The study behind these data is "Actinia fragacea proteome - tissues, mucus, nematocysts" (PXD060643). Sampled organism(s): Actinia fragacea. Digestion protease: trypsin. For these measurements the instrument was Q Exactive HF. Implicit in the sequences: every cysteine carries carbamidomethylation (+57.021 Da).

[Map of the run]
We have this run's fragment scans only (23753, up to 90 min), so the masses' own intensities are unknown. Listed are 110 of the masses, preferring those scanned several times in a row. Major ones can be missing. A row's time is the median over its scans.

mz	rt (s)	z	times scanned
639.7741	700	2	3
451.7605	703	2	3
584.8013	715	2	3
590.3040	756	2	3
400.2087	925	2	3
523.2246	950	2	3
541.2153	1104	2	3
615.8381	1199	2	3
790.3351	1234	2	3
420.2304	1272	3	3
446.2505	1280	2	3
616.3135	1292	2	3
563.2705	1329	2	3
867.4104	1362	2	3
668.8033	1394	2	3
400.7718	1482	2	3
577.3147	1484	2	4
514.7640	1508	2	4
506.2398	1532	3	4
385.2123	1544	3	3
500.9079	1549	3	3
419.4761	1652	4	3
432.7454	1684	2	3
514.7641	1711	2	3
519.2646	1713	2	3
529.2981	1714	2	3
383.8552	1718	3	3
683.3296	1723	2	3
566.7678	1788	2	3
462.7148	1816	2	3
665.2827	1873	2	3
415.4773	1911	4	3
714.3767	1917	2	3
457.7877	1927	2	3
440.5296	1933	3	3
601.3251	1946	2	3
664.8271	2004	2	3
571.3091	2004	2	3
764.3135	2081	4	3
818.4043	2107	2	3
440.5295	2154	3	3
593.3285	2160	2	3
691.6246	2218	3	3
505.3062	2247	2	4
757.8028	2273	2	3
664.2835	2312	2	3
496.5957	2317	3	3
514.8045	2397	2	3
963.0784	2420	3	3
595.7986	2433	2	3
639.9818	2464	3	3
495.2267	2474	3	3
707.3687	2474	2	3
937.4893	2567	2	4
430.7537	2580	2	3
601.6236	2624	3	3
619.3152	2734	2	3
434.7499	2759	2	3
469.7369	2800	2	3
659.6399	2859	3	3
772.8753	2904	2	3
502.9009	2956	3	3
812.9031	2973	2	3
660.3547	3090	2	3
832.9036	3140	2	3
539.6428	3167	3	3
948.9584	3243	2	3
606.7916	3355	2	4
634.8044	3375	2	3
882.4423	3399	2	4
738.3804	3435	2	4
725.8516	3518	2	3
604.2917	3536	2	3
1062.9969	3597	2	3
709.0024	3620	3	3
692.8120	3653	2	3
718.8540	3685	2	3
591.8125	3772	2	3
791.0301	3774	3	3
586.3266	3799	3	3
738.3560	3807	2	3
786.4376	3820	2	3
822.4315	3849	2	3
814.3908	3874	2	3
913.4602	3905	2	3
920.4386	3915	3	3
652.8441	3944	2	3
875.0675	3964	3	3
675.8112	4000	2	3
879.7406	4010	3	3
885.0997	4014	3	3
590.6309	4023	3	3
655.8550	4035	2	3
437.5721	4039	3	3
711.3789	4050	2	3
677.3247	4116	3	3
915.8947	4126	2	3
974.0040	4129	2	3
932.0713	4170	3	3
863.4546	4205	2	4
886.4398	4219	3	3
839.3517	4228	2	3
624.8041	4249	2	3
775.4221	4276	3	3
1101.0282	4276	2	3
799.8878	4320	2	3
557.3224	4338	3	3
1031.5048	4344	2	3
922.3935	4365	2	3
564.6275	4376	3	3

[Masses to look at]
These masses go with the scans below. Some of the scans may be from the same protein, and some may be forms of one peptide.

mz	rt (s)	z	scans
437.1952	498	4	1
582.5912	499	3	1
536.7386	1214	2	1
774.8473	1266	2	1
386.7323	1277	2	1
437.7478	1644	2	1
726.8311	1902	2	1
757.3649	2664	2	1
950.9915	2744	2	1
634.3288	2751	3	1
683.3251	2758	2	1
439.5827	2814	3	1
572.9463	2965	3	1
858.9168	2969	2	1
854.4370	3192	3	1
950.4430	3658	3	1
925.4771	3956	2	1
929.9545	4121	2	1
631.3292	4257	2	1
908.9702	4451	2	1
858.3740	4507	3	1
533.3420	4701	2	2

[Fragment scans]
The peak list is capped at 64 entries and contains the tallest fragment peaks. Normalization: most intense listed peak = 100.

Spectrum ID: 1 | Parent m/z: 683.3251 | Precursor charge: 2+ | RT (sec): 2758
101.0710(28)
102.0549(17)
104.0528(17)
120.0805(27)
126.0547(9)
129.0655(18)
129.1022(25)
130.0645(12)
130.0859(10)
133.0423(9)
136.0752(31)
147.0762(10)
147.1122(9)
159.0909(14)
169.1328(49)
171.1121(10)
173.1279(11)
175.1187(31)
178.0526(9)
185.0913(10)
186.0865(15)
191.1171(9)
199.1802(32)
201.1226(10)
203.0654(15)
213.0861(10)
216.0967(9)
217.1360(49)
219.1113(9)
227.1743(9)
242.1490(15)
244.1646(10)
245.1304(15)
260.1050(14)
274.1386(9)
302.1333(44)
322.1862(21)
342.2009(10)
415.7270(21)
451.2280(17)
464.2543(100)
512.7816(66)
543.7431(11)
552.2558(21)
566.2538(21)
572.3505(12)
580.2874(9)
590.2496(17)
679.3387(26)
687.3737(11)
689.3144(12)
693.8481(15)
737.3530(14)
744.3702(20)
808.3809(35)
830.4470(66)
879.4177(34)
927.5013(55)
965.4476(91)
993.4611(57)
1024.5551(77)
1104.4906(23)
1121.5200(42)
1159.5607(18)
Best hit: LMQNAEIDEFR
P(correct): 0.99
Close rivals: n/a
Source protein: Phosphatidylinositol 4,5-bisphosphate 3-kinase catalytic subunit beta isoform-like (LOC116291413, A0A6P8HHM2, Actinia tenebrosa)
Fragment matches:
  101.0710 Imm-Q
  102.0549 Imm-E
  104.0528 Imm-M
  120.0805 Imm-F
  175.1187 y1
  217.1360 a2
  245.1304 b2
  322.1862 y2
  451.2280 y3
  552.2558 y9-H2O²⁺
  566.2538 y4
  679.3387 y5
  808.3809 y6
  879.4177 y7
  993.4611 y8
  1104.4906 y9-NH3
  1121.5200 y9

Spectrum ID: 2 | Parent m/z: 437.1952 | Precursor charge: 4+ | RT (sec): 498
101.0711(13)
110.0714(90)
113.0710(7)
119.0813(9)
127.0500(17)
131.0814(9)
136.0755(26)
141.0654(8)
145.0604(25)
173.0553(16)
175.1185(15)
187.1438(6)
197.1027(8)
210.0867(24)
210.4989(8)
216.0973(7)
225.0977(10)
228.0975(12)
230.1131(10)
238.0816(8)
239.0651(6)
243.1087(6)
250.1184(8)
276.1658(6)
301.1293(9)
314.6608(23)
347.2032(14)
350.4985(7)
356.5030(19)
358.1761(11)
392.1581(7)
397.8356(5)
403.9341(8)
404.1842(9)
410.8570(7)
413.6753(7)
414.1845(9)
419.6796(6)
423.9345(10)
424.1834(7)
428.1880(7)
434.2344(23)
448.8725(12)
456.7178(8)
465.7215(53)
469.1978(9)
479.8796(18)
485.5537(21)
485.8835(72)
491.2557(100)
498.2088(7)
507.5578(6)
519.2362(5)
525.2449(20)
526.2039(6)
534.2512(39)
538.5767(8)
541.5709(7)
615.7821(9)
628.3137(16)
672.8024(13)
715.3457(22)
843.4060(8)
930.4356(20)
Best hit: DGTQNYHSQSHGSATR
P(correct): 0.99
Close rivals: n/a
Source protein: Uncharacterized protein LOC116306312 (LOC116306312, A0A6P8J3P4, Actinia tenebrosa)
Fragment matches:
  101.0711 Imm-Q
  110.0714 Imm-H
  136.0755 Imm-Y
  145.0604 a2
  173.0553 b2
  175.1185 y1
  197.1027 internal-HS-CO
  216.0973 internal-SQ
  225.0977 internal-HS
  230.1131 internal-TQ
  243.1087 internal-QN
  276.1658 y2
  301.1293 internal-YH
  314.6608 y6²⁺
  347.2032 y3
  356.5030 y10³⁺
  358.1761 y7²⁺
  410.8570 y11³⁺
  434.2344 y4
  448.8725 y12³⁺
  456.7178 y9-H2O²⁺
  465.7215 y9²⁺
  491.2557 y5
  525.2449 y14³⁺
  534.2512 y10²⁺
  615.7821 y11²⁺
  628.3137 y6
  672.8024 y12²⁺
  715.3457 y7
  843.4060 y8
  930.4356 y9

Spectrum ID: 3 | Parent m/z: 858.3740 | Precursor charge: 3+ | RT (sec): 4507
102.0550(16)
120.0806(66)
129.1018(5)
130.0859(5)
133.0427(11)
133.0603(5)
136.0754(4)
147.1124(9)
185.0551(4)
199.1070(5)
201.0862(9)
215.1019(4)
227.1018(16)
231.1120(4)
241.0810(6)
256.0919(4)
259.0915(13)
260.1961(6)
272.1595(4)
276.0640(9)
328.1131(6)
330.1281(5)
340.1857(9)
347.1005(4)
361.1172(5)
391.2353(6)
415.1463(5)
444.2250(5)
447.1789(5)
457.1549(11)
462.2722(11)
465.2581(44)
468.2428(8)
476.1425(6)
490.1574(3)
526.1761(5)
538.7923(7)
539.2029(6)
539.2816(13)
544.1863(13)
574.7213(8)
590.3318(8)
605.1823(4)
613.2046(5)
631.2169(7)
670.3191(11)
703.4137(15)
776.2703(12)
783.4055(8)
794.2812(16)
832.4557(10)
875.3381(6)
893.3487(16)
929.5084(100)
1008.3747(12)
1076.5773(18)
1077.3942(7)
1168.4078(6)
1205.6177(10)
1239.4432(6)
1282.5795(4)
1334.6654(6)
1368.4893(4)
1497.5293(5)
Best hit: SPDDESYVDCAEEFPEIQAMIK
P(correct): 0.98
Close rivals: n/a
Source protein: Myotrophin-like (LOC116294760, A0A6P8HS28, Actinia tenebrosa)
Fragment matches:
  102.0550 Imm-E
  120.0806 Imm-F
  129.1018 y1-H2O
  130.0859 y1-NH3
  133.0427 Imm-C(cam)
  136.0754 Imm-Y
  147.1124 y1
  199.1070 internal-PE-CO
  201.0862 internal-AE
  215.1019 internal-VD
  227.1018 internal-PE
  241.0810 internal-EE-H2O
  259.0915 internal-EE
  260.1961 y2
  276.0640 internal-DC
  328.1131 internal-PDD
  330.1281 internal-AEE
  340.1857 internal-PEI
  347.1005 internal-DCA
  361.1172 internal-CAE
  391.2353 y3
  415.1463 b4
  444.2250 internal-IQAM
  457.1549 internal-PDDE
  462.2722 y4
  465.2581 y8²⁺
  468.2428 internal-PEIQ
  476.1425 internal-DCAE
  490.1574 internal-CAEE
  526.1761 b5-H2O
  538.7923 y9²⁺
  539.2816 internal-PEIQA
  544.1863 b5
  590.3318 y5
  613.2046 b6-H2O
  631.2169 b6
  670.3191 internal-PEIQAM
  703.4137 y6
  776.2703 b7-H2O
  794.2812 b7
  832.4557 y7
  875.3381 b8-H2O
  893.3487 b8
  929.5084 y8
  1008.3747 b9
  1076.5773 y9
  1168.4078 b10
  1205.6177 y10
  1239.4432 b11
  1334.6654 y11
  1368.4893 b12
  1497.5293 b13

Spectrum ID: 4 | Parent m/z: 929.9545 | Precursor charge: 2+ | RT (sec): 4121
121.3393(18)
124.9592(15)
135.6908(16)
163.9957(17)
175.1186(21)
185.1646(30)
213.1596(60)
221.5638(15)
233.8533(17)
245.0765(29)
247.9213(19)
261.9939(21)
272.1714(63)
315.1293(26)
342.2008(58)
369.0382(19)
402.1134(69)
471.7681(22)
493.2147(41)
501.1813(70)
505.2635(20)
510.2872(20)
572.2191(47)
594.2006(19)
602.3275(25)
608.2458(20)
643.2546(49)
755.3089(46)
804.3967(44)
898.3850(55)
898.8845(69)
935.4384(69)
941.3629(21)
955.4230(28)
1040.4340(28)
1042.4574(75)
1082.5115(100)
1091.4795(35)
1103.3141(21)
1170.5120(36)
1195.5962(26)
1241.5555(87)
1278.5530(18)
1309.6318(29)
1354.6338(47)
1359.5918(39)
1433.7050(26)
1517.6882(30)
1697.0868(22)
Best hit: VLEYLAQSSIFDACSR
P(correct): 0.99
Close rivals: n/a
Source protein: Uncharacterized protein LOC116288826 (LOC116288826, A0A6P8H7R8, Actinia tenebrosa)
Fragment matches:
  175.1186 y1
  185.1646 a2
  213.1596 b2
  342.2008 b3
  493.2147 y4
  505.2635 b4
  608.2458 y5
  755.3089 y6
  955.4230 y8
  1042.4574 y9
  1170.5120 y10
  1241.5555 y11
  1354.6338 y12
  1517.6882 y13

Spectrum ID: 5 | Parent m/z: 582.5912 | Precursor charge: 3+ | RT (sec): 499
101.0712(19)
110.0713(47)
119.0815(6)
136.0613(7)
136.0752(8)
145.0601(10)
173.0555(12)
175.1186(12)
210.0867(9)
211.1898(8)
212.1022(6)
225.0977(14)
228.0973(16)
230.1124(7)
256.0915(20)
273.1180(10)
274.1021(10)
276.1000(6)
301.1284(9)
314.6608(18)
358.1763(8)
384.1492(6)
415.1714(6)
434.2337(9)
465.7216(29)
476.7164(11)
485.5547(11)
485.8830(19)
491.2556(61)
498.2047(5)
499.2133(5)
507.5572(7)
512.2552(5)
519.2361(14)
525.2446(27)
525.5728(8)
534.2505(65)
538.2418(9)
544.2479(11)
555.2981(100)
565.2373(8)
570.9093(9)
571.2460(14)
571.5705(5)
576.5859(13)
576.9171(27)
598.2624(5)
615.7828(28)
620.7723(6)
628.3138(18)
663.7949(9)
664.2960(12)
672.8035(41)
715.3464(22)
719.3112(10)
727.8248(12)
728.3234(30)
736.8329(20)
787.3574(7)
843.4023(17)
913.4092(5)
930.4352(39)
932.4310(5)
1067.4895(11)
Same neutral mass as scan 2, at another charge and at about the same time. Shared peaks include that scan's y7, y7²⁺, y8, y9, y9²⁺, y10²⁺, y11²⁺ and y12²⁺.
Best hit: DGTQNYHSQSHGSATR
P(correct): 0.99
Close rivals: n/a
Source protein: Uncharacterized protein LOC116306312 (LOC116306312, A0A6P8J3P4, Actinia tenebrosa)
Fragment matches:
  101.0712 Imm-Q
  110.0713 Imm-H
  136.0752 Imm-Y
  145.0601 a2
  173.0555 b2
  175.1186 y1
  212.1022 internal-TQ-H2O
  225.0977 internal-HS
  230.1124 internal-TQ
  256.0915 b3-H2O
  274.1021 b3
  301.1284 internal-YH
  314.6608 y6²⁺
  358.1763 y7²⁺
  384.1492 b4-H2O
  415.1714 internal-NYH
  434.2337 y4
  465.7216 y9²⁺
  491.2556 y5
  525.2446 y10-H2O²⁺
  534.2505 y10²⁺
  544.2479 y15³⁺
  576.5859 precursor-H2O³⁺
  576.9171 precursor-NH3³⁺
  615.7828 y11²⁺
  628.3138 y6
  663.7949 y12-H2O²⁺
  664.2960 y12-NH3²⁺
  672.8035 y12²⁺
  715.3464 y7
  727.8248 y13-H2O²⁺
  728.3234 y13-NH3²⁺
  736.8329 y13²⁺
  787.3574 y14²⁺
  843.4023 y8
  913.4092 y9-NH3
  930.4352 y9
  1067.4895 y10

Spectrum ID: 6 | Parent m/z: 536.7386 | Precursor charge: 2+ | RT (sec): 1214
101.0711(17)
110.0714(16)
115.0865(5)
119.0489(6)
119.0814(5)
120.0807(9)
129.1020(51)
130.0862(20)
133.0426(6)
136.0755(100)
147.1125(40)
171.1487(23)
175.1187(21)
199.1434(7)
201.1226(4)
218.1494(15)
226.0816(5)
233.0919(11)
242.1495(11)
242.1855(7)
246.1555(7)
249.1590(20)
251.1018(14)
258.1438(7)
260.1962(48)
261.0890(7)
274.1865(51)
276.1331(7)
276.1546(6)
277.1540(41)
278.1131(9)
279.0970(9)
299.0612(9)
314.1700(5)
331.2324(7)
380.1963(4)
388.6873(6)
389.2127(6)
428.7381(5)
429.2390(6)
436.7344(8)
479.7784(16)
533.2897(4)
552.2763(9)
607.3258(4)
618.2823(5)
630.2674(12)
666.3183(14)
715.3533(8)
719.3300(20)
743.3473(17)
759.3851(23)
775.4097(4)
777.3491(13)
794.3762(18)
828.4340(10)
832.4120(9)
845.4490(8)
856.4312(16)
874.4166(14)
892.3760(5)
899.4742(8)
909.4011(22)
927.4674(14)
Best hit: YDQNYDVR
P(correct): 0.99
Close rivals: n/a
Source protein: AP-3 complex subunit beta (LOC116301072, A0A6P8IGS1, Actinia tenebrosa)
Fragment matches:
  101.0711 Imm-Q
  136.0755 Imm-Y
  175.1187 y1
  251.1018 a2
  261.0890 b2-H2O
  274.1865 y2
  279.0970 b2
  388.6873 y6-H2O²⁺
  389.2127 y3
  552.2763 y4
  666.3183 y5
  777.3491 y6-NH3
  794.3762 y6
  892.3760 y7-NH3
  909.4011 y7
Likely also present: AAVITAEGDAR (2+, m/z 537.28): b3 242.1495, y2 246.1555, y6 618.2823, y7 719.3300, y8 832.4120

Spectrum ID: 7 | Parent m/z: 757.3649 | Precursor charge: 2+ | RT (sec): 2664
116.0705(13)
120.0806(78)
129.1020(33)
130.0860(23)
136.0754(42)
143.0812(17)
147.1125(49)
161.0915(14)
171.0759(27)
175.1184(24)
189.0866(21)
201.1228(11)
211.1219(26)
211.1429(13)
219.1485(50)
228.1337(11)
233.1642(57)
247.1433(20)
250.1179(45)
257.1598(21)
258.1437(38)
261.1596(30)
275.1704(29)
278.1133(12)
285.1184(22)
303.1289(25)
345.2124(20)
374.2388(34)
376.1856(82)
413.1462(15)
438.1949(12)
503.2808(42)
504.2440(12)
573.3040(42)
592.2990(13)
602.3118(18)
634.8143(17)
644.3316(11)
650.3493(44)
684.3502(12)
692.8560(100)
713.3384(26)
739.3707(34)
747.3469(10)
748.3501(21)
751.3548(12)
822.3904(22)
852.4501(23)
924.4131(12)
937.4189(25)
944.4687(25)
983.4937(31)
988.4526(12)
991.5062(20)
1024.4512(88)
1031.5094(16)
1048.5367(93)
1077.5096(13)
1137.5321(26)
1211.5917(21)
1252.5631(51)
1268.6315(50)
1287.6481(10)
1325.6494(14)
Best hit: IFDISDTETQTSR picked at isotope +1
P(correct): 0.99
Close rivals: n/a
Source protein: Tyrosine-protein phosphatase non-receptor type 9-like (LOC116290803, A0A6P8HFK8, Actinia tenebrosa)
Fragment matches:
  120.0806 Imm-F
  175.1184 y1
  233.1642 a2
  261.1596 b2
  376.1856 b3
  592.2990 y5
  748.3501 precursor-NH3²⁺
  822.3904 y7
  937.4189 y8
  1024.4512 y9
  1137.5321 y10
  1252.5631 y11

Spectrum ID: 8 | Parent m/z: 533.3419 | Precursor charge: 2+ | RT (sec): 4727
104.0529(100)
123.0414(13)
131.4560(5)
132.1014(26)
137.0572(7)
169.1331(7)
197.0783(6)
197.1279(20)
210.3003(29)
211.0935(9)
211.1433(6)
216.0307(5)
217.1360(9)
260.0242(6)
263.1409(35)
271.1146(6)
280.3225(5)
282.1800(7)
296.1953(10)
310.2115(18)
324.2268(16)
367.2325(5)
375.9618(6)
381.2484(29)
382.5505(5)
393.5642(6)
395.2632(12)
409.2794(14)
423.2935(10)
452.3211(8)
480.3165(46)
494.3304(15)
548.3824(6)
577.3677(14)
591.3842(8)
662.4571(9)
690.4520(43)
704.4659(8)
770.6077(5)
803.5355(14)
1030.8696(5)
Best hit: VPVIAPILML
P(correct): 0.99
Close rivals: n/a
Source protein: AP-3 complex subunit beta (LOC116301072, A0A6P8IGS1, Actinia tenebrosa)
Fragment matches:
  104.0529 Imm-M
  132.1014 y1
  169.1331 a2
  197.1279 b2
  211.1433 internal-PI
  263.1409 y2
  282.1800 internal-IAP
  296.1953 b3
  310.2115 internal-PVI
  324.2268 internal-PIL
  381.2484 internal-PVIA
  395.2632 internal-IAPI
  409.2794 b4
  452.3211 a5
  480.3165 b5
  577.3677 b6
  591.3842 internal-PVIAPI
  662.4571 a7
  690.4520 b7
  803.5355 b8

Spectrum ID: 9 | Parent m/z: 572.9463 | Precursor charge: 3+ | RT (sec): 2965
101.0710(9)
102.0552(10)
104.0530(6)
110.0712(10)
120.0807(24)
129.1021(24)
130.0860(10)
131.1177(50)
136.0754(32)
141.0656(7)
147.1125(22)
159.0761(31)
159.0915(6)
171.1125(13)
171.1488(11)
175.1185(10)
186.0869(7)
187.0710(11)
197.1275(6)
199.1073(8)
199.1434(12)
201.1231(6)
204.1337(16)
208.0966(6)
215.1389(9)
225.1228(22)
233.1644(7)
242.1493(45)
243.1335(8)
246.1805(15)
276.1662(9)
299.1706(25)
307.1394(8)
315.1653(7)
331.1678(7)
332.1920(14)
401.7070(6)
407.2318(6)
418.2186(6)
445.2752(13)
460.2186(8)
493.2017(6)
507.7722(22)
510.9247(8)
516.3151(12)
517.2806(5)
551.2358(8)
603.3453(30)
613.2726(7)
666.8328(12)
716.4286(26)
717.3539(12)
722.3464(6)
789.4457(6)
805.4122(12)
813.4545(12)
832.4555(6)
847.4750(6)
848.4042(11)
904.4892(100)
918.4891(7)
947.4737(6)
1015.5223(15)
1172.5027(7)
Best hit: DAPTYGGHLMEDAIVK
P(correct): 0.99
Close rivals: n/a
Source protein: acetyl-CoA C-acetyltransferase (LOC116304251, A0A6P8IS66, Actinia tenebrosa)
Fragment matches:
  102.0552 Imm-E
  104.0530 Imm-M
  110.0712 Imm-H
  129.1021 y1-H2O
  130.0860 y1-NH3
  136.0754 Imm-Y
  147.1125 y1
  159.0761 a2
  187.0710 b2
  246.1805 y2
  510.9247 y14³⁺
  613.2726 internal-PTYGGH
  666.8328 y12²⁺
  717.3539 y13²⁺
  805.4122 y7
  918.4891 y8
  1172.5027 b11

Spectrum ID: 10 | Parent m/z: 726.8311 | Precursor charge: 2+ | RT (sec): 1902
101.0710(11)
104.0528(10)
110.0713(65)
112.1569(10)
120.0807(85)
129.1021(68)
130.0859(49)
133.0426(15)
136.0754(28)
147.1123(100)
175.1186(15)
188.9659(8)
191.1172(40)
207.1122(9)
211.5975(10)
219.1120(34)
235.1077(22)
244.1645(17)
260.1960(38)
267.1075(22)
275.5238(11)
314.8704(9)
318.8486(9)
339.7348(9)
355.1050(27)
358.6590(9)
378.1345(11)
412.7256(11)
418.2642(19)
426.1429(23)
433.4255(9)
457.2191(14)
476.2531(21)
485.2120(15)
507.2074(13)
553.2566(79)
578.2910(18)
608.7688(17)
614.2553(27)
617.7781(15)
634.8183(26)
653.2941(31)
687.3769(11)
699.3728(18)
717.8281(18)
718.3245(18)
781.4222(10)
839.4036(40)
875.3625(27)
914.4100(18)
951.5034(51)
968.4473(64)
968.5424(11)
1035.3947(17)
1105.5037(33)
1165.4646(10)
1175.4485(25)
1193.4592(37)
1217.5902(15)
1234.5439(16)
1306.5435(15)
Best hit: FAEHENFCSAIK
P(correct): 0.99
Close rivals: n/a
Source protein: Myotrophin-like (LOC116294760, A0A6P8HS28, Actinia tenebrosa)
Fragment matches:
  110.0713 Imm-H
  120.0807 Imm-F
  129.1021 y1-H2O
  130.0859 y1-NH3
  133.0426 Imm-C(cam)
  147.1123 y1
  191.1172 a2
  219.1120 b2
  260.1960 y2
  267.1075 internal-EH
  418.2642 y4
  457.2191 a4
  485.2120 b4
  553.2566 y9²⁺
  578.2910 y5
  608.7688 y10-H2O²⁺
  614.2553 b5
  617.7781 y10²⁺
  653.2941 y11²⁺
  717.8281 precursor-H2O²⁺
  718.3245 precursor-H2O²⁺ 13C
  839.4036 y7
  875.3625 b7
  968.4473 y8
  1035.3947 b8
  1105.5037 y9
  1165.4646 a10
  1175.4485 b10-H2O
  1193.4592 b10
  1234.5439 y10
  1306.5435 b11

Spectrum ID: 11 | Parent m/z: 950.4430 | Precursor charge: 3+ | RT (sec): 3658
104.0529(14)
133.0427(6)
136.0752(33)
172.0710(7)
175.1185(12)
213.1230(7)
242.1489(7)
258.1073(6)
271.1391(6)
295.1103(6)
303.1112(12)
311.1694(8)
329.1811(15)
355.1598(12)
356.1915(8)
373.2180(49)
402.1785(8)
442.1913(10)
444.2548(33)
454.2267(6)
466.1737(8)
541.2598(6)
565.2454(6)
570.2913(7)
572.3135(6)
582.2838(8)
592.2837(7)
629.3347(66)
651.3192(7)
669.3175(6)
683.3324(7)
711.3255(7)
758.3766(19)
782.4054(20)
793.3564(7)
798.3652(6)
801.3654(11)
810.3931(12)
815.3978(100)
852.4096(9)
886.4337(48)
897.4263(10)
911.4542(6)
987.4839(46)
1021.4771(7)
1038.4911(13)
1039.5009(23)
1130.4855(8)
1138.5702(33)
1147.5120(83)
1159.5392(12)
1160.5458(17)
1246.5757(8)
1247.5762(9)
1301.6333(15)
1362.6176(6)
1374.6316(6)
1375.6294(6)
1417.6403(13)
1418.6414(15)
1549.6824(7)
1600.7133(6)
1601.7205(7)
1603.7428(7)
Best hit: AGISPEQVQEVYMGNVCTAGEGQAPTR
P(correct): 0.99
Close rivals: n/a
Source protein: acetyl-CoA C-acetyltransferase (LOC116304251, A0A6P8IS66, Actinia tenebrosa)
Fragment matches:
  104.0529 Imm-M
  133.0427 Imm-C(cam)
  136.0752 Imm-Y
  172.0710 internal-GN
  175.1185 y1
  242.1489 b3
  258.1073 internal-EQ
  271.1391 internal-GNV
  295.1103 internal-YM
  303.1112 internal-MGN
  311.1694 b4-H2O
  329.1811 b4
  355.1598 internal-PEQ
  356.1915 y3-NH3
  373.2180 y3
  402.1785 internal-MGNV
  442.1913 internal-SPEQ
  444.2548 y4
  454.2267 internal-PEQV
  466.1737 internal-YMGN
  572.3135 y5
  582.2838 internal-PEQVQ
  629.3347 y6
  683.3324 b7
  711.3255 internal-PEQVQE
  758.3766 y7
  782.4054 b8
  798.3652 y8-NH3
  815.3978 y8
  886.4337 y9
  987.4839 y10
  1039.5009 b10
  1130.4855 y11-NH3
  1138.5702 b11
  1147.5120 y11
  1246.5757 y12
  1247.5762 y12 13C
  1301.6333 b12
  1417.6403 y14
  1418.6414 y14 13C
  1603.7428 b15

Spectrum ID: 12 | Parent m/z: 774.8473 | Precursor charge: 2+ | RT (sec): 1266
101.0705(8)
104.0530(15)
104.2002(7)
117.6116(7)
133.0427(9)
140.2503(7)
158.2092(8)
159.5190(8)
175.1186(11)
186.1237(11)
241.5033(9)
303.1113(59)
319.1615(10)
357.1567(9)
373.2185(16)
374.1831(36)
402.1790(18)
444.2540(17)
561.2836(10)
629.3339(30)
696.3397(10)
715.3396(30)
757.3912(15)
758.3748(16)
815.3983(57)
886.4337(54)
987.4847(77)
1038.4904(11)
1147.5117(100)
Compared with scan 11, this peptide measures about 1300.63 Da lighter. The peaks in common include scan 11's y3, y4, y6, y7, y8, y9, y10 and y11. Moved by the same mass: scan 11's b15 to 303.1113 (b3 here).
Best hit: MGNVCTAGEGQAPTR
P(correct): 0.99
Close rivals: n/a
Source protein: acetyl-CoA C-acetyltransferase (LOC116304251, A0A6P8IS66, Actinia tenebrosa)
Fragment matches:
  101.0705 Imm-Q
  104.0530 Imm-M
  133.0427 Imm-C(cam)
  175.1186 y1
  303.1113 b3
  373.2185 y3
  374.1831 a4
  402.1790 b4
  444.2540 y4
  629.3339 y6
  758.3748 y7
  815.3983 y8
  886.4337 y9
  987.4847 y10
  1147.5117 y11

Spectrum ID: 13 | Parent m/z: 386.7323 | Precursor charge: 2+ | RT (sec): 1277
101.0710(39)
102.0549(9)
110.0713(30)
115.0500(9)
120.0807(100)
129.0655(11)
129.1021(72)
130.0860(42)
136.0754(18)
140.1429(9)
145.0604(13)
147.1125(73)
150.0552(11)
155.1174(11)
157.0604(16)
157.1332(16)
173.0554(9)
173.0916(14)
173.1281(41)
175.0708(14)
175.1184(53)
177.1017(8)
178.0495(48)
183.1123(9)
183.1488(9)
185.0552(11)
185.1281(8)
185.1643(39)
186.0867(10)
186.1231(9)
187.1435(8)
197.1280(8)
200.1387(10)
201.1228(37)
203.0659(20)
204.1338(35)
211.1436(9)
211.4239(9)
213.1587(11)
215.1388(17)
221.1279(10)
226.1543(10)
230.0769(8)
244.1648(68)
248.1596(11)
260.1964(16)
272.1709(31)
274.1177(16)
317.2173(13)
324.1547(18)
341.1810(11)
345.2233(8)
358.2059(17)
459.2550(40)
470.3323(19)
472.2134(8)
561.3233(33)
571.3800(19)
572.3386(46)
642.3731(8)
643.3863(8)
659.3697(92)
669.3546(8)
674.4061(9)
Best hit: LSITNPK
P(correct): 0.99
Close rivals: n/a
Source protein: AP-3 complex subunit beta (LOC116301072, A0A6P8IGS1, Actinia tenebrosa)
Fragment matches:
  129.1021 y1-H2O
  130.0860 y1-NH3
  147.1125 y1
  173.1281 a2
  183.1123 b2-H2O
  201.1228 b2
  221.1279 y4-H2O²⁺
  226.1543 y2-H2O
  244.1648 y2
  341.1810 y3-NH3
  358.2059 y3
  459.2550 y4
  572.3386 y5
  659.3697 y6

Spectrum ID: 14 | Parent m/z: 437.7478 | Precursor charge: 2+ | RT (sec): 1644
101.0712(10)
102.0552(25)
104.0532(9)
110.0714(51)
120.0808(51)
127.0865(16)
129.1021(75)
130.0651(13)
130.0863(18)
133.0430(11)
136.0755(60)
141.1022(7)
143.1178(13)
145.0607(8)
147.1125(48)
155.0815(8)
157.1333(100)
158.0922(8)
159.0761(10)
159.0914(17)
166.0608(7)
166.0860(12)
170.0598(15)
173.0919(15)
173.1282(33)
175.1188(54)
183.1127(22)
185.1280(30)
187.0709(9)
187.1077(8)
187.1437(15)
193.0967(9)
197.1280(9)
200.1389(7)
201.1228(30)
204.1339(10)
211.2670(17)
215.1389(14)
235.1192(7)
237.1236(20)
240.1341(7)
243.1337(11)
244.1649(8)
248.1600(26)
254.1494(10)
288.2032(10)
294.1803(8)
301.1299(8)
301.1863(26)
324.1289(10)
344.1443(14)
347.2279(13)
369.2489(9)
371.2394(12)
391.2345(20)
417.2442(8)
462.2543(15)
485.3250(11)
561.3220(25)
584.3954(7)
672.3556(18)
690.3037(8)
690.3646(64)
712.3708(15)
Best hit: ALEVDVTK
P(correct): 0.99
Close rivals: n/a
Source protein: Uncharacterized protein LOC116305562 (LOC116305562, A0A6P8IVP8, Actinia tenebrosa)
Fragment matches:
  102.0552 Imm-E
  129.1021 y1-H2O
  130.0863 y1-NH3
  147.1125 y1
  157.1333 a2
  185.1280 b2
  248.1600 y2
  344.1443 internal-EVD
  347.2279 y3
  462.2543 y4
  561.3220 y5
  672.3556 y6-H2O
  690.3646 y6

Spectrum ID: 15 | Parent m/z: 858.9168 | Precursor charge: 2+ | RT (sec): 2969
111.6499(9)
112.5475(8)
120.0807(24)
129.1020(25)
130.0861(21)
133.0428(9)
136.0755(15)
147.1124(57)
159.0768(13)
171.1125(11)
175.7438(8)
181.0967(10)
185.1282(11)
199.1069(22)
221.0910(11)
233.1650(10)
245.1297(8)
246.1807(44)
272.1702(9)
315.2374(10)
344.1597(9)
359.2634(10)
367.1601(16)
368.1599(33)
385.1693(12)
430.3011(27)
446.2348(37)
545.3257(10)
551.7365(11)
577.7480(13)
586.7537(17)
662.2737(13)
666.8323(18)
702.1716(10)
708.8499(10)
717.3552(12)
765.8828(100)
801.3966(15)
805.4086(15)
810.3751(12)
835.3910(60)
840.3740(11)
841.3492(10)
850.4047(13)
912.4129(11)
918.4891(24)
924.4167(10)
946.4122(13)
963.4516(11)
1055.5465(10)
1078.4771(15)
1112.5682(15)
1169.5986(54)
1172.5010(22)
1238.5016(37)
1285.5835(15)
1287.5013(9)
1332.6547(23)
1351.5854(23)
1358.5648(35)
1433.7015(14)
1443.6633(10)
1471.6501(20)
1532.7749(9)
The same neutral mass as scan 9, at another charge and at about the same time. Shared peaks include scan 9's b11, y1, y2, y7, y8, y12²⁺ and y13²⁺.
Best hit: DAPTYGGHLMEDAIVK
P(correct): 0.99
Close rivals: n/a
Source protein: acetyl-CoA C-acetyltransferase (LOC116304251, A0A6P8IS66, Actinia tenebrosa)
Fragment matches:
  129.1020 y1-H2O
  130.0861 y1-NH3
  136.0755 Imm-Y
  147.1124 y1
  159.0768 a2
  171.1125 internal-PT-CO
  181.0967 internal-PT-H2O
  185.1282 internal-AI
  199.1069 internal-PT
  221.0910 internal-YG
  245.1297 internal-LM
  246.1807 y2
  359.2634 y3
  367.1601 b4-H2O
  385.1693 b4
  430.3011 y4
  545.3257 y5
  577.7480 b11-H2O²⁺
  586.7537 b11²⁺
  662.2737 b7
  666.8323 y12²⁺
  708.8499 y13-NH3²⁺
  717.3552 y13²⁺
  765.8828 y14²⁺
  801.3966 y15²⁺
  805.4086 y7
  850.4047 precursor-NH3²⁺
  912.4129 b9
  918.4891 y8
  1055.5465 y9
  1112.5682 y10
  1169.5986 y11
  1172.5010 b11
  1332.6547 y12
  1358.5648 b13
  1433.7015 y13
  1471.6501 b14

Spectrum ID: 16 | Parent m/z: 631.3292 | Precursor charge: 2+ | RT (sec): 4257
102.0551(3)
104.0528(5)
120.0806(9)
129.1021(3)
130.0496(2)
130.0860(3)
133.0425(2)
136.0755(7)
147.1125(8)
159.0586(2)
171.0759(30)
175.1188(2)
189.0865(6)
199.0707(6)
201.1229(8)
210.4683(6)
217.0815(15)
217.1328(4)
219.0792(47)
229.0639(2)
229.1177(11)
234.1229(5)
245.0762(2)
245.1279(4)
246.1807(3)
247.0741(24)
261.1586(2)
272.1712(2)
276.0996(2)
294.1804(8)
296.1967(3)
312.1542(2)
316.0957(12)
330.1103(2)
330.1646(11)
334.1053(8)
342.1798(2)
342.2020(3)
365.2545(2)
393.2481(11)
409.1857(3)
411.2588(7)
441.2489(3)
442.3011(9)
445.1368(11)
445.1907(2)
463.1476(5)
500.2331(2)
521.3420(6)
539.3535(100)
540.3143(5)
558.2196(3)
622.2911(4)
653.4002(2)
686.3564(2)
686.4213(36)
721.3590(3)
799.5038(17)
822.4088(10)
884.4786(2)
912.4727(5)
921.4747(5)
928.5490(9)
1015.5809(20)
Best hit: DMSELFPPVVK
P(correct): 0.99
Close rivals: n/a
Source protein: AP-3 complex subunit beta (LOC116301072, A0A6P8IGS1, Actinia tenebrosa)
Fragment matches:
  102.0551 Imm-E
  104.0528 Imm-M
  120.0806 Imm-F
  129.1021 y1-H2O
  130.0860 y1-NH3
  147.1125 y1
  189.0865 internal-SE-CO
  199.0707 internal-SE-H2O
  217.0815 internal-SE
  217.1328 internal-FP-CO
  219.0792 a2
  229.0639 b2-H2O
  245.1279 internal-FP
  246.1807 y2
  247.0741 b2
  261.1586 internal-LF
  294.1804 internal-PPV
  296.1967 internal-PVV
  312.1542 internal-SEL-H2O
  316.0957 b3-H2O
  330.1646 internal-SEL
  334.1053 b3
  342.1798 internal-FPP
  393.2481 internal-PPVV
  441.2489 internal-FPPV
  442.3011 y4
  445.1368 b4-H2O
  463.1476 b4
  539.3535 y5
  558.2196 b5-H2O
  686.4213 y6
  799.5038 y7
  928.5490 y8
  1015.5809 y9

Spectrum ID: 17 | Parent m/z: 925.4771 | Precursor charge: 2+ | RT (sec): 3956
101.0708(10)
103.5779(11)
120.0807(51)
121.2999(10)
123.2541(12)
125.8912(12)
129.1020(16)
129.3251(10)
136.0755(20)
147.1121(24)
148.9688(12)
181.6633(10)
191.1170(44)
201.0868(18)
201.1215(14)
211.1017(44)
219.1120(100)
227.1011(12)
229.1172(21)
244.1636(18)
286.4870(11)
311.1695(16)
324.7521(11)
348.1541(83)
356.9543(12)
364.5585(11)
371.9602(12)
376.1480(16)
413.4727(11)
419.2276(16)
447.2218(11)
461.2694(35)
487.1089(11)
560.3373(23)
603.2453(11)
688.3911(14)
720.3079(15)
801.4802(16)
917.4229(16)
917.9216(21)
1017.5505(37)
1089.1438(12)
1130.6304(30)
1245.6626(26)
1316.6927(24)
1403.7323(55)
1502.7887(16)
Best hit: FAEVSADLTDLQVSNIK
P(correct): 0.99
Close rivals: n/a
Source protein: Uncharacterized protein LOC116288826 (LOC116288826, A0A6P8H7R8, Actinia tenebrosa)
Fragment matches:
  101.0708 Imm-Q
  120.0807 Imm-F
  129.1020 y1-H2O
  147.1121 y1
  191.1170 a2
  201.0868 internal-AE
  201.1215 internal-EV-CO
  219.1120 b2
  229.1172 internal-EV
  348.1541 b3
  419.2276 a4
  447.2218 b4
  461.2694 y4
  560.3373 y5
  688.3911 y6
  801.4802 y7
  1017.5505 y9
  1130.6304 y10
  1245.6626 y11
  1316.6927 y12
  1403.7323 y13
  1502.7887 y14

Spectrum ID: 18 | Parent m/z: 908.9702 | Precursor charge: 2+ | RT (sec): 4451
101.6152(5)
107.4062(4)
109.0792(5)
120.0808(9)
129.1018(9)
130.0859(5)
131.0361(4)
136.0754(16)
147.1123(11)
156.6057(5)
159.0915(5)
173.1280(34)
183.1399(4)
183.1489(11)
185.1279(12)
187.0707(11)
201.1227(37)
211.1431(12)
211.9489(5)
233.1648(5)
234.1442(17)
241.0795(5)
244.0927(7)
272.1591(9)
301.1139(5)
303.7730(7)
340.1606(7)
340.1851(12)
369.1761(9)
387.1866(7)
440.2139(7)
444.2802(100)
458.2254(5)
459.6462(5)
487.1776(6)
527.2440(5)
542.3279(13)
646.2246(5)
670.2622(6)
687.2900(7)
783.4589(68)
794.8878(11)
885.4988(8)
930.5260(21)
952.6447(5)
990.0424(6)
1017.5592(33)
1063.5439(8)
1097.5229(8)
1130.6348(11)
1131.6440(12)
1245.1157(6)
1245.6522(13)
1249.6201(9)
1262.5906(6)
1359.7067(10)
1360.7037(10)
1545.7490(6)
Best hit: SLADANDLSFPLEPLSK
P(correct): 0.99
Close rivals: n/a
Source protein: Cyclin-Y-like protein 1-B (LOC116293698, A0A6P8HWI3, Actinia tenebrosa)
Fragment matches:
  120.0808 Imm-F
  129.1018 y1-H2O
  130.0859 y1-NH3
  147.1123 y1
  173.1280 a2
  183.1489 internal-PL-CO
  185.1279 internal-LA
  187.0707 internal-AD
  201.1227 b2
  211.1431 internal-PL
  234.1442 y2
  272.1591 b3
  301.1139 internal-DAN
  340.1851 internal-PLE
  369.1761 b4-H2O
  387.1866 b4
  440.2139 b5-H2O
  444.2802 y4
  458.2254 b5
  670.2622 b7-NH3
  687.2900 b7
  783.4589 y7
  930.5260 y8
  1017.5592 y9
  1130.6348 y10
  1131.6440 y10 13C
  1359.7067 y12
  1360.7037 y12 13C

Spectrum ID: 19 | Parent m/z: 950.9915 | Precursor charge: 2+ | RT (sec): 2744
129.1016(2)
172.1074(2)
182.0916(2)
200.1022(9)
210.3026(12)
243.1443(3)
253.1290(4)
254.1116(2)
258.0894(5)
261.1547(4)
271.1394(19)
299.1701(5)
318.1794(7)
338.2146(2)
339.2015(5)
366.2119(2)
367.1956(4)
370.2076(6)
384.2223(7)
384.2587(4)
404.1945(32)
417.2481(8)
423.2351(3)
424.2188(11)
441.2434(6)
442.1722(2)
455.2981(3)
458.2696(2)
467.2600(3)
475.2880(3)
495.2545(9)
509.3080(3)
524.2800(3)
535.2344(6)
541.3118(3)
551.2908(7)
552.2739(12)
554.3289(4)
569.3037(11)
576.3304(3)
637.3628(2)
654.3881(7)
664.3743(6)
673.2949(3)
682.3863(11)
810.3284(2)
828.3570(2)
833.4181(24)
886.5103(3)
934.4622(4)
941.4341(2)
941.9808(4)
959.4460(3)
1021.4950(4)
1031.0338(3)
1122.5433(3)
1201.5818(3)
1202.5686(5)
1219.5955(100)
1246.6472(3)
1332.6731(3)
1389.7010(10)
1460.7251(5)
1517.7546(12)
Best hit: QAALGAGIPTSTPCTTINK
P(correct): 0.99
Close rivals: n/a
Source protein: acetyl-CoA C-acetyltransferase (LOC116304251, A0A6P8IS66, Actinia tenebrosa)
Fragment matches:
  129.1016 y1-H2O
  172.1074 a2
  182.0916 b2-H2O
  200.1022 b2
  243.1443 a3
  253.1290 b3-H2O
  254.1116 b3-NH3
  258.0894 internal-PC
  261.1547 y2
  271.1394 b3
  299.1701 internal-LGAG
  339.2015 internal-AGIP
  366.2119 b4-H2O
  367.1956 b4-NH3
  384.2223 b4
  423.2351 b5-H2O
  424.2188 b5-NH3
  441.2434 b5
  475.2880 y4
  495.2545 b6-NH3
  551.2908 b7-H2O
  552.2739 b7-NH3
  569.3037 b7
  576.3304 y5
  654.3881 a8
  664.3743 b8-H2O
  682.3863 b8
  833.4181 y7
  934.4622 y8
  941.9808 precursor-H2O²⁺
  1021.4950 y9
  1122.5433 y10
  1201.5818 y11-H2O
  1202.5686 y11-NH3
  1219.5955 y11
  1332.6731 y12
  1389.7010 y13
  1460.7251 y14
  1517.7546 y15

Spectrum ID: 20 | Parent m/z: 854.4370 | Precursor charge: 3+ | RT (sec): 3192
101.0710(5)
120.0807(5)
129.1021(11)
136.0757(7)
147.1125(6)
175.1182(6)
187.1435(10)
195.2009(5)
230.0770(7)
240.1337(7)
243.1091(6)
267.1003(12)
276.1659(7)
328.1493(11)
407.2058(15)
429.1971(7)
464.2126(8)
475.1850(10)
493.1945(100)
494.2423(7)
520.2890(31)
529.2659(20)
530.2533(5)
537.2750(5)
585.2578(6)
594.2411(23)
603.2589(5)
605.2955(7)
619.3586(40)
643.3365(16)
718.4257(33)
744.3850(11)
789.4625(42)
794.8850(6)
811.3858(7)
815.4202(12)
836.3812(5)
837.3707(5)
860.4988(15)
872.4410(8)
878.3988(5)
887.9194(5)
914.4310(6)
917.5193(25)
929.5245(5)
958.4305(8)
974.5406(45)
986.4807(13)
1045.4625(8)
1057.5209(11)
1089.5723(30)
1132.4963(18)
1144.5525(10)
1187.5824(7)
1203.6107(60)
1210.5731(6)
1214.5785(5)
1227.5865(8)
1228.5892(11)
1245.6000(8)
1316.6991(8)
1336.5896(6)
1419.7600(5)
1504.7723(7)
Best hit: KENGTITAGNASTLNDGGAAVVLMTR
P(correct): 0.99
Close rivals: n/a
Source protein: acetyl-CoA C-acetyltransferase (LOC116304251, A0A6P8IS66, Actinia tenebrosa)
Fragment matches:
  175.1182 y1
  230.0770 internal-ND
  240.1337 b2-H2O
  243.1091 internal-AGN
  276.1659 y2
  407.2058 y3
  520.2890 y4
  529.2659 b11²⁺
  530.2533 b5
  619.3586 y5
  643.3365 b6
  718.4257 y6
  744.3850 b7
  789.4625 y7
  815.4202 b8
  860.4988 y8
  872.4410 b9
  878.3988 b19-NH3²⁺
  917.5193 y9
  974.5406 y10
  986.4807 b10
  1057.5209 b11
  1089.5723 y11
  1144.5525 b12
  1203.6107 y12
  1227.5865 b13-H2O
  1228.5892 b13-H2O 13C
  1245.6000 b13
  1316.6991 y13
  1504.7723 y15
Likely also present: GSLGGGFSSGGFSGGSFSR (2+, m/z 854.39): y10 958.4305, y11 1045.4625, y12 1132.4963, y14 1336.5896

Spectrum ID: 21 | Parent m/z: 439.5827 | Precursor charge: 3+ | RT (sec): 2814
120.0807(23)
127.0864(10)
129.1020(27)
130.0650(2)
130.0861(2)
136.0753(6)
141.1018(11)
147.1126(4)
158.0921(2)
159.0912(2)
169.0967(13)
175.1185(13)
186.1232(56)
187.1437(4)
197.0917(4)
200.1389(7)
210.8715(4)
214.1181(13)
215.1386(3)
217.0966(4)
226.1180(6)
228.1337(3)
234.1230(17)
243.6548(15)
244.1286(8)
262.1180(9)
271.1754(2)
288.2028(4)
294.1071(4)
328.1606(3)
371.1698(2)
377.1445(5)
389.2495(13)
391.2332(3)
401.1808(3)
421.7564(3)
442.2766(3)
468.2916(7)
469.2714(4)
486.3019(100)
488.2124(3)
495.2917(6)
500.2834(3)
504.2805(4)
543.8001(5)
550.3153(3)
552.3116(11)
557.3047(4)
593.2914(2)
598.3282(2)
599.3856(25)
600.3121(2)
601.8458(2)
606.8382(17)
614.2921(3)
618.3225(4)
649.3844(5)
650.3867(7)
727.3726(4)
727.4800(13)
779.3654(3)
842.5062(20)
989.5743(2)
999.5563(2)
Best hit: NVNFDKLPTLR
P(correct): 0.99
Close rivals: n/a
Source protein: acetyl-CoA C-acetyltransferase (LOC116304251, A0A6P8IS66, Actinia tenebrosa)
Fragment matches:
  120.0807 Imm-F
  158.0921 y1-NH3
  175.1185 y1
  186.1232 a2
  187.1437 internal-TL-CO
  197.0917 b2-NH3
  214.1181 b2
  215.1386 internal-TL
  234.1230 internal-NF-CO
  243.6548 y4²⁺
  244.1286 internal-DK
  262.1180 internal-NF
  271.1754 y2-NH3
  288.2028 y2
  328.1606 b3
  377.1445 internal-NFD
  389.2495 y3
  421.7564 y7²⁺
  468.2916 y4-H2O
  469.2714 y4-NH3
  486.3019 y4
  495.2917 y8²⁺
  504.2805 internal-FDKL
  543.8001 y9-NH3²⁺
  552.3116 y9²⁺
  599.3856 y5
  601.8458 y10²⁺
  727.4800 y6
  842.5062 y7
  989.5743 y8

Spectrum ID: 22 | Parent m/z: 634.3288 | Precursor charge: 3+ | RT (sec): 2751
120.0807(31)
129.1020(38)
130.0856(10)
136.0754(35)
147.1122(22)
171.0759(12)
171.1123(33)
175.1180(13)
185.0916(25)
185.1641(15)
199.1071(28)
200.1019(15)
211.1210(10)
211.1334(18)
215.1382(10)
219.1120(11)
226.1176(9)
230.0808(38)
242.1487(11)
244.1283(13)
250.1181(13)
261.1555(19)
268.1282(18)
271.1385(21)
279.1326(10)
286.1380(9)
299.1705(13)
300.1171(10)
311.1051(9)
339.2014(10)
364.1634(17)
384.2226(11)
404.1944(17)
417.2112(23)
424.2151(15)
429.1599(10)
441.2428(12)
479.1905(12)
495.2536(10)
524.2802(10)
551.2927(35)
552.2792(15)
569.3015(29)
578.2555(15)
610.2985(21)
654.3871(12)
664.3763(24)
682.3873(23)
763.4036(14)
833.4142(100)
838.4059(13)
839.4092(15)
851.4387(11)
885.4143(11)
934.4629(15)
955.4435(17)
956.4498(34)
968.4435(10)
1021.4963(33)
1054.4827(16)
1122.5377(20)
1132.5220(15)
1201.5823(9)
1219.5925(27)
The same neutral mass as scan 19, in a different charge state and at about the same time. Recurring here: that scan's b7, b8, y2, y7, y8, y9, y10 and y11.
Best hit: QAALGAGIPTSTPCTTINK
P(correct): 0.99
Close rivals: n/a
Source protein: acetyl-CoA C-acetyltransferase (LOC116304251, A0A6P8IS66, Actinia tenebrosa)
Fragment matches:
  129.1020 y1-H2O
  130.0856 y1-NH3
  147.1122 y1
  171.1123 internal-LG
  199.1071 internal-PT
  200.1019 b2
  215.1382 internal-TI
  242.1487 internal-ALG
  244.1283 y2-NH3
  261.1555 y2
  268.1282 internal-PTS-H2O
  271.1385 b3
  286.1380 internal-PTS
  299.1705 internal-LGAG
  339.2014 internal-AGIP
  384.2226 b4
  417.2112 y7²⁺
  424.2151 b5-NH3
  441.2428 b5
  495.2536 b6-NH3
  551.2927 b7-H2O
  552.2792 b7-NH3
  569.3015 b7
  610.2985 y11²⁺
  654.3871 a8
  664.3763 b8-H2O
  682.3873 b8
  833.4142 y7
  851.4387 y17²⁺
  934.4629 y8
  1021.4963 y9
  1122.5377 y10
  1201.5823 y11-H2O
  1219.5925 y11

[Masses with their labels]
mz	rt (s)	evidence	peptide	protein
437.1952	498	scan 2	DGTQNYHSQSHGSATR	Uncharacterized protein LOC116306312 (A0A6P8J3P4)
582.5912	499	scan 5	DGTQNYHSQSHGSATR	Uncharacterized protein LOC116306312 (A0A6P8J3P4)
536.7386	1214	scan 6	YDQNYDVR	AP-3 complex subunit beta (A0A6P8IGS1)
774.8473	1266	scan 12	MGNVCTAGEGQAPTR	acetyl-CoA C-acetyltransferase (A0A6P8IS66)
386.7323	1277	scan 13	LSITNPK	AP-3 complex subunit beta (A0A6P8IGS1)
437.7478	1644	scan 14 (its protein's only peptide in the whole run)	ALEVDVTK	Uncharacterized protein LOC116305562 (A0A6P8IVP8) (rests on one peptide)
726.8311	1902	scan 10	FAEHENFCSAIK	Myotrophin-like (A0A6P8HS28)
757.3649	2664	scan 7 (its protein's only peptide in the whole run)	IFDISDTETQTSR picked at isotope +1	Tyrosine-protein phosphatase non-receptor type 9-like (A0A6P8HFK8) (rests on one peptide)
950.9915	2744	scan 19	QAALGAGIPTSTPCTTINK	acetyl-CoA C-acetyltransferase (A0A6P8IS66)
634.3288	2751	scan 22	QAALGAGIPTSTPCTTINK	acetyl-CoA C-acetyltransferase (A0A6P8IS66)
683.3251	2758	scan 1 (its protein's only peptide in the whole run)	LMQNAEIDEFR	Phosphatidylinositol 4,5-bisphosphate 3-kinase catalytic subunit beta isoform-like (A0A6P8HHM2) (rests on one peptide)
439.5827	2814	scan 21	NVNFDKLPTLR	acetyl-CoA C-acetyltransferase (A0A6P8IS66)
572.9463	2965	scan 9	DAPTYGGHLMEDAIVK	acetyl-CoA C-acetyltransferase (A0A6P8IS66)
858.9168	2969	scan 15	DAPTYGGHLMEDAIVK	acetyl-CoA C-acetyltransferase (A0A6P8IS66)
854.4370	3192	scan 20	KENGTITAGNASTLNDGGAAVVLMTR	acetyl-CoA C-acetyltransferase (A0A6P8IS66)
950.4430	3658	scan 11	AGISPEQVQEVYMGNVCTAGEGQAPTR	acetyl-CoA C-acetyltransferase (A0A6P8IS66)
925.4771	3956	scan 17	FAEVSADLTDLQVSNIK	Uncharacterized protein LOC116288826 (A0A6P8H7R8)
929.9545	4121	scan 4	VLEYLAQSSIFDACSR	Uncharacterized protein LOC116288826 (A0A6P8H7R8)
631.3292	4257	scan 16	DMSELFPPVVK	AP-3 complex subunit beta (A0A6P8IGS1)
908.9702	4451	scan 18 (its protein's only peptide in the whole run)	SLADANDLSFPLEPLSK	Cyclin-Y-like protein 1-B (A0A6P8HWI3) (rests on one peptide)
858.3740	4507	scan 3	SPDDESYVDCAEEFPEIQAMIK	Myotrophin-like (A0A6P8HS28)
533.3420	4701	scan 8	VPVIAPILML	AP-3 complex subunit beta (A0A6P8IGS1)

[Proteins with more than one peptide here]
- Scans 3 and 10: 2 peptides of Myotrophin-like (LOC116294760, A0A6P8HS28, Actinia tenebrosa). These scans cover residues 8-19 and 107-128 of its 134 residues.
- Scans 4 and 17: 2 peptides of Uncharacterized protein LOC116288826 (LOC116288826, A0A6P8H7R8, Actinia tenebrosa). These scans cover residues 120-135 and 160-176 of its 300 residues.
- Scans 6, 8, 13 and 16: 4 peptides of AP-3 complex subunit beta (LOC116301072, A0A6P8IGS1, Actinia tenebrosa). These scans cover residues 61-71, 130-139, 537-543 and 558-565 of its 1067 residues.
- Scans 9, 11, 12, 15, 19, 20, 21 and 22: 6 peptides of acetyl-CoA C-acetyltransferase (LOC116304251, A0A6P8IS66, Actinia tenebrosa). These scans cover residues 72-117, 159-174, 252-262 and 267-292 of its 421 residues.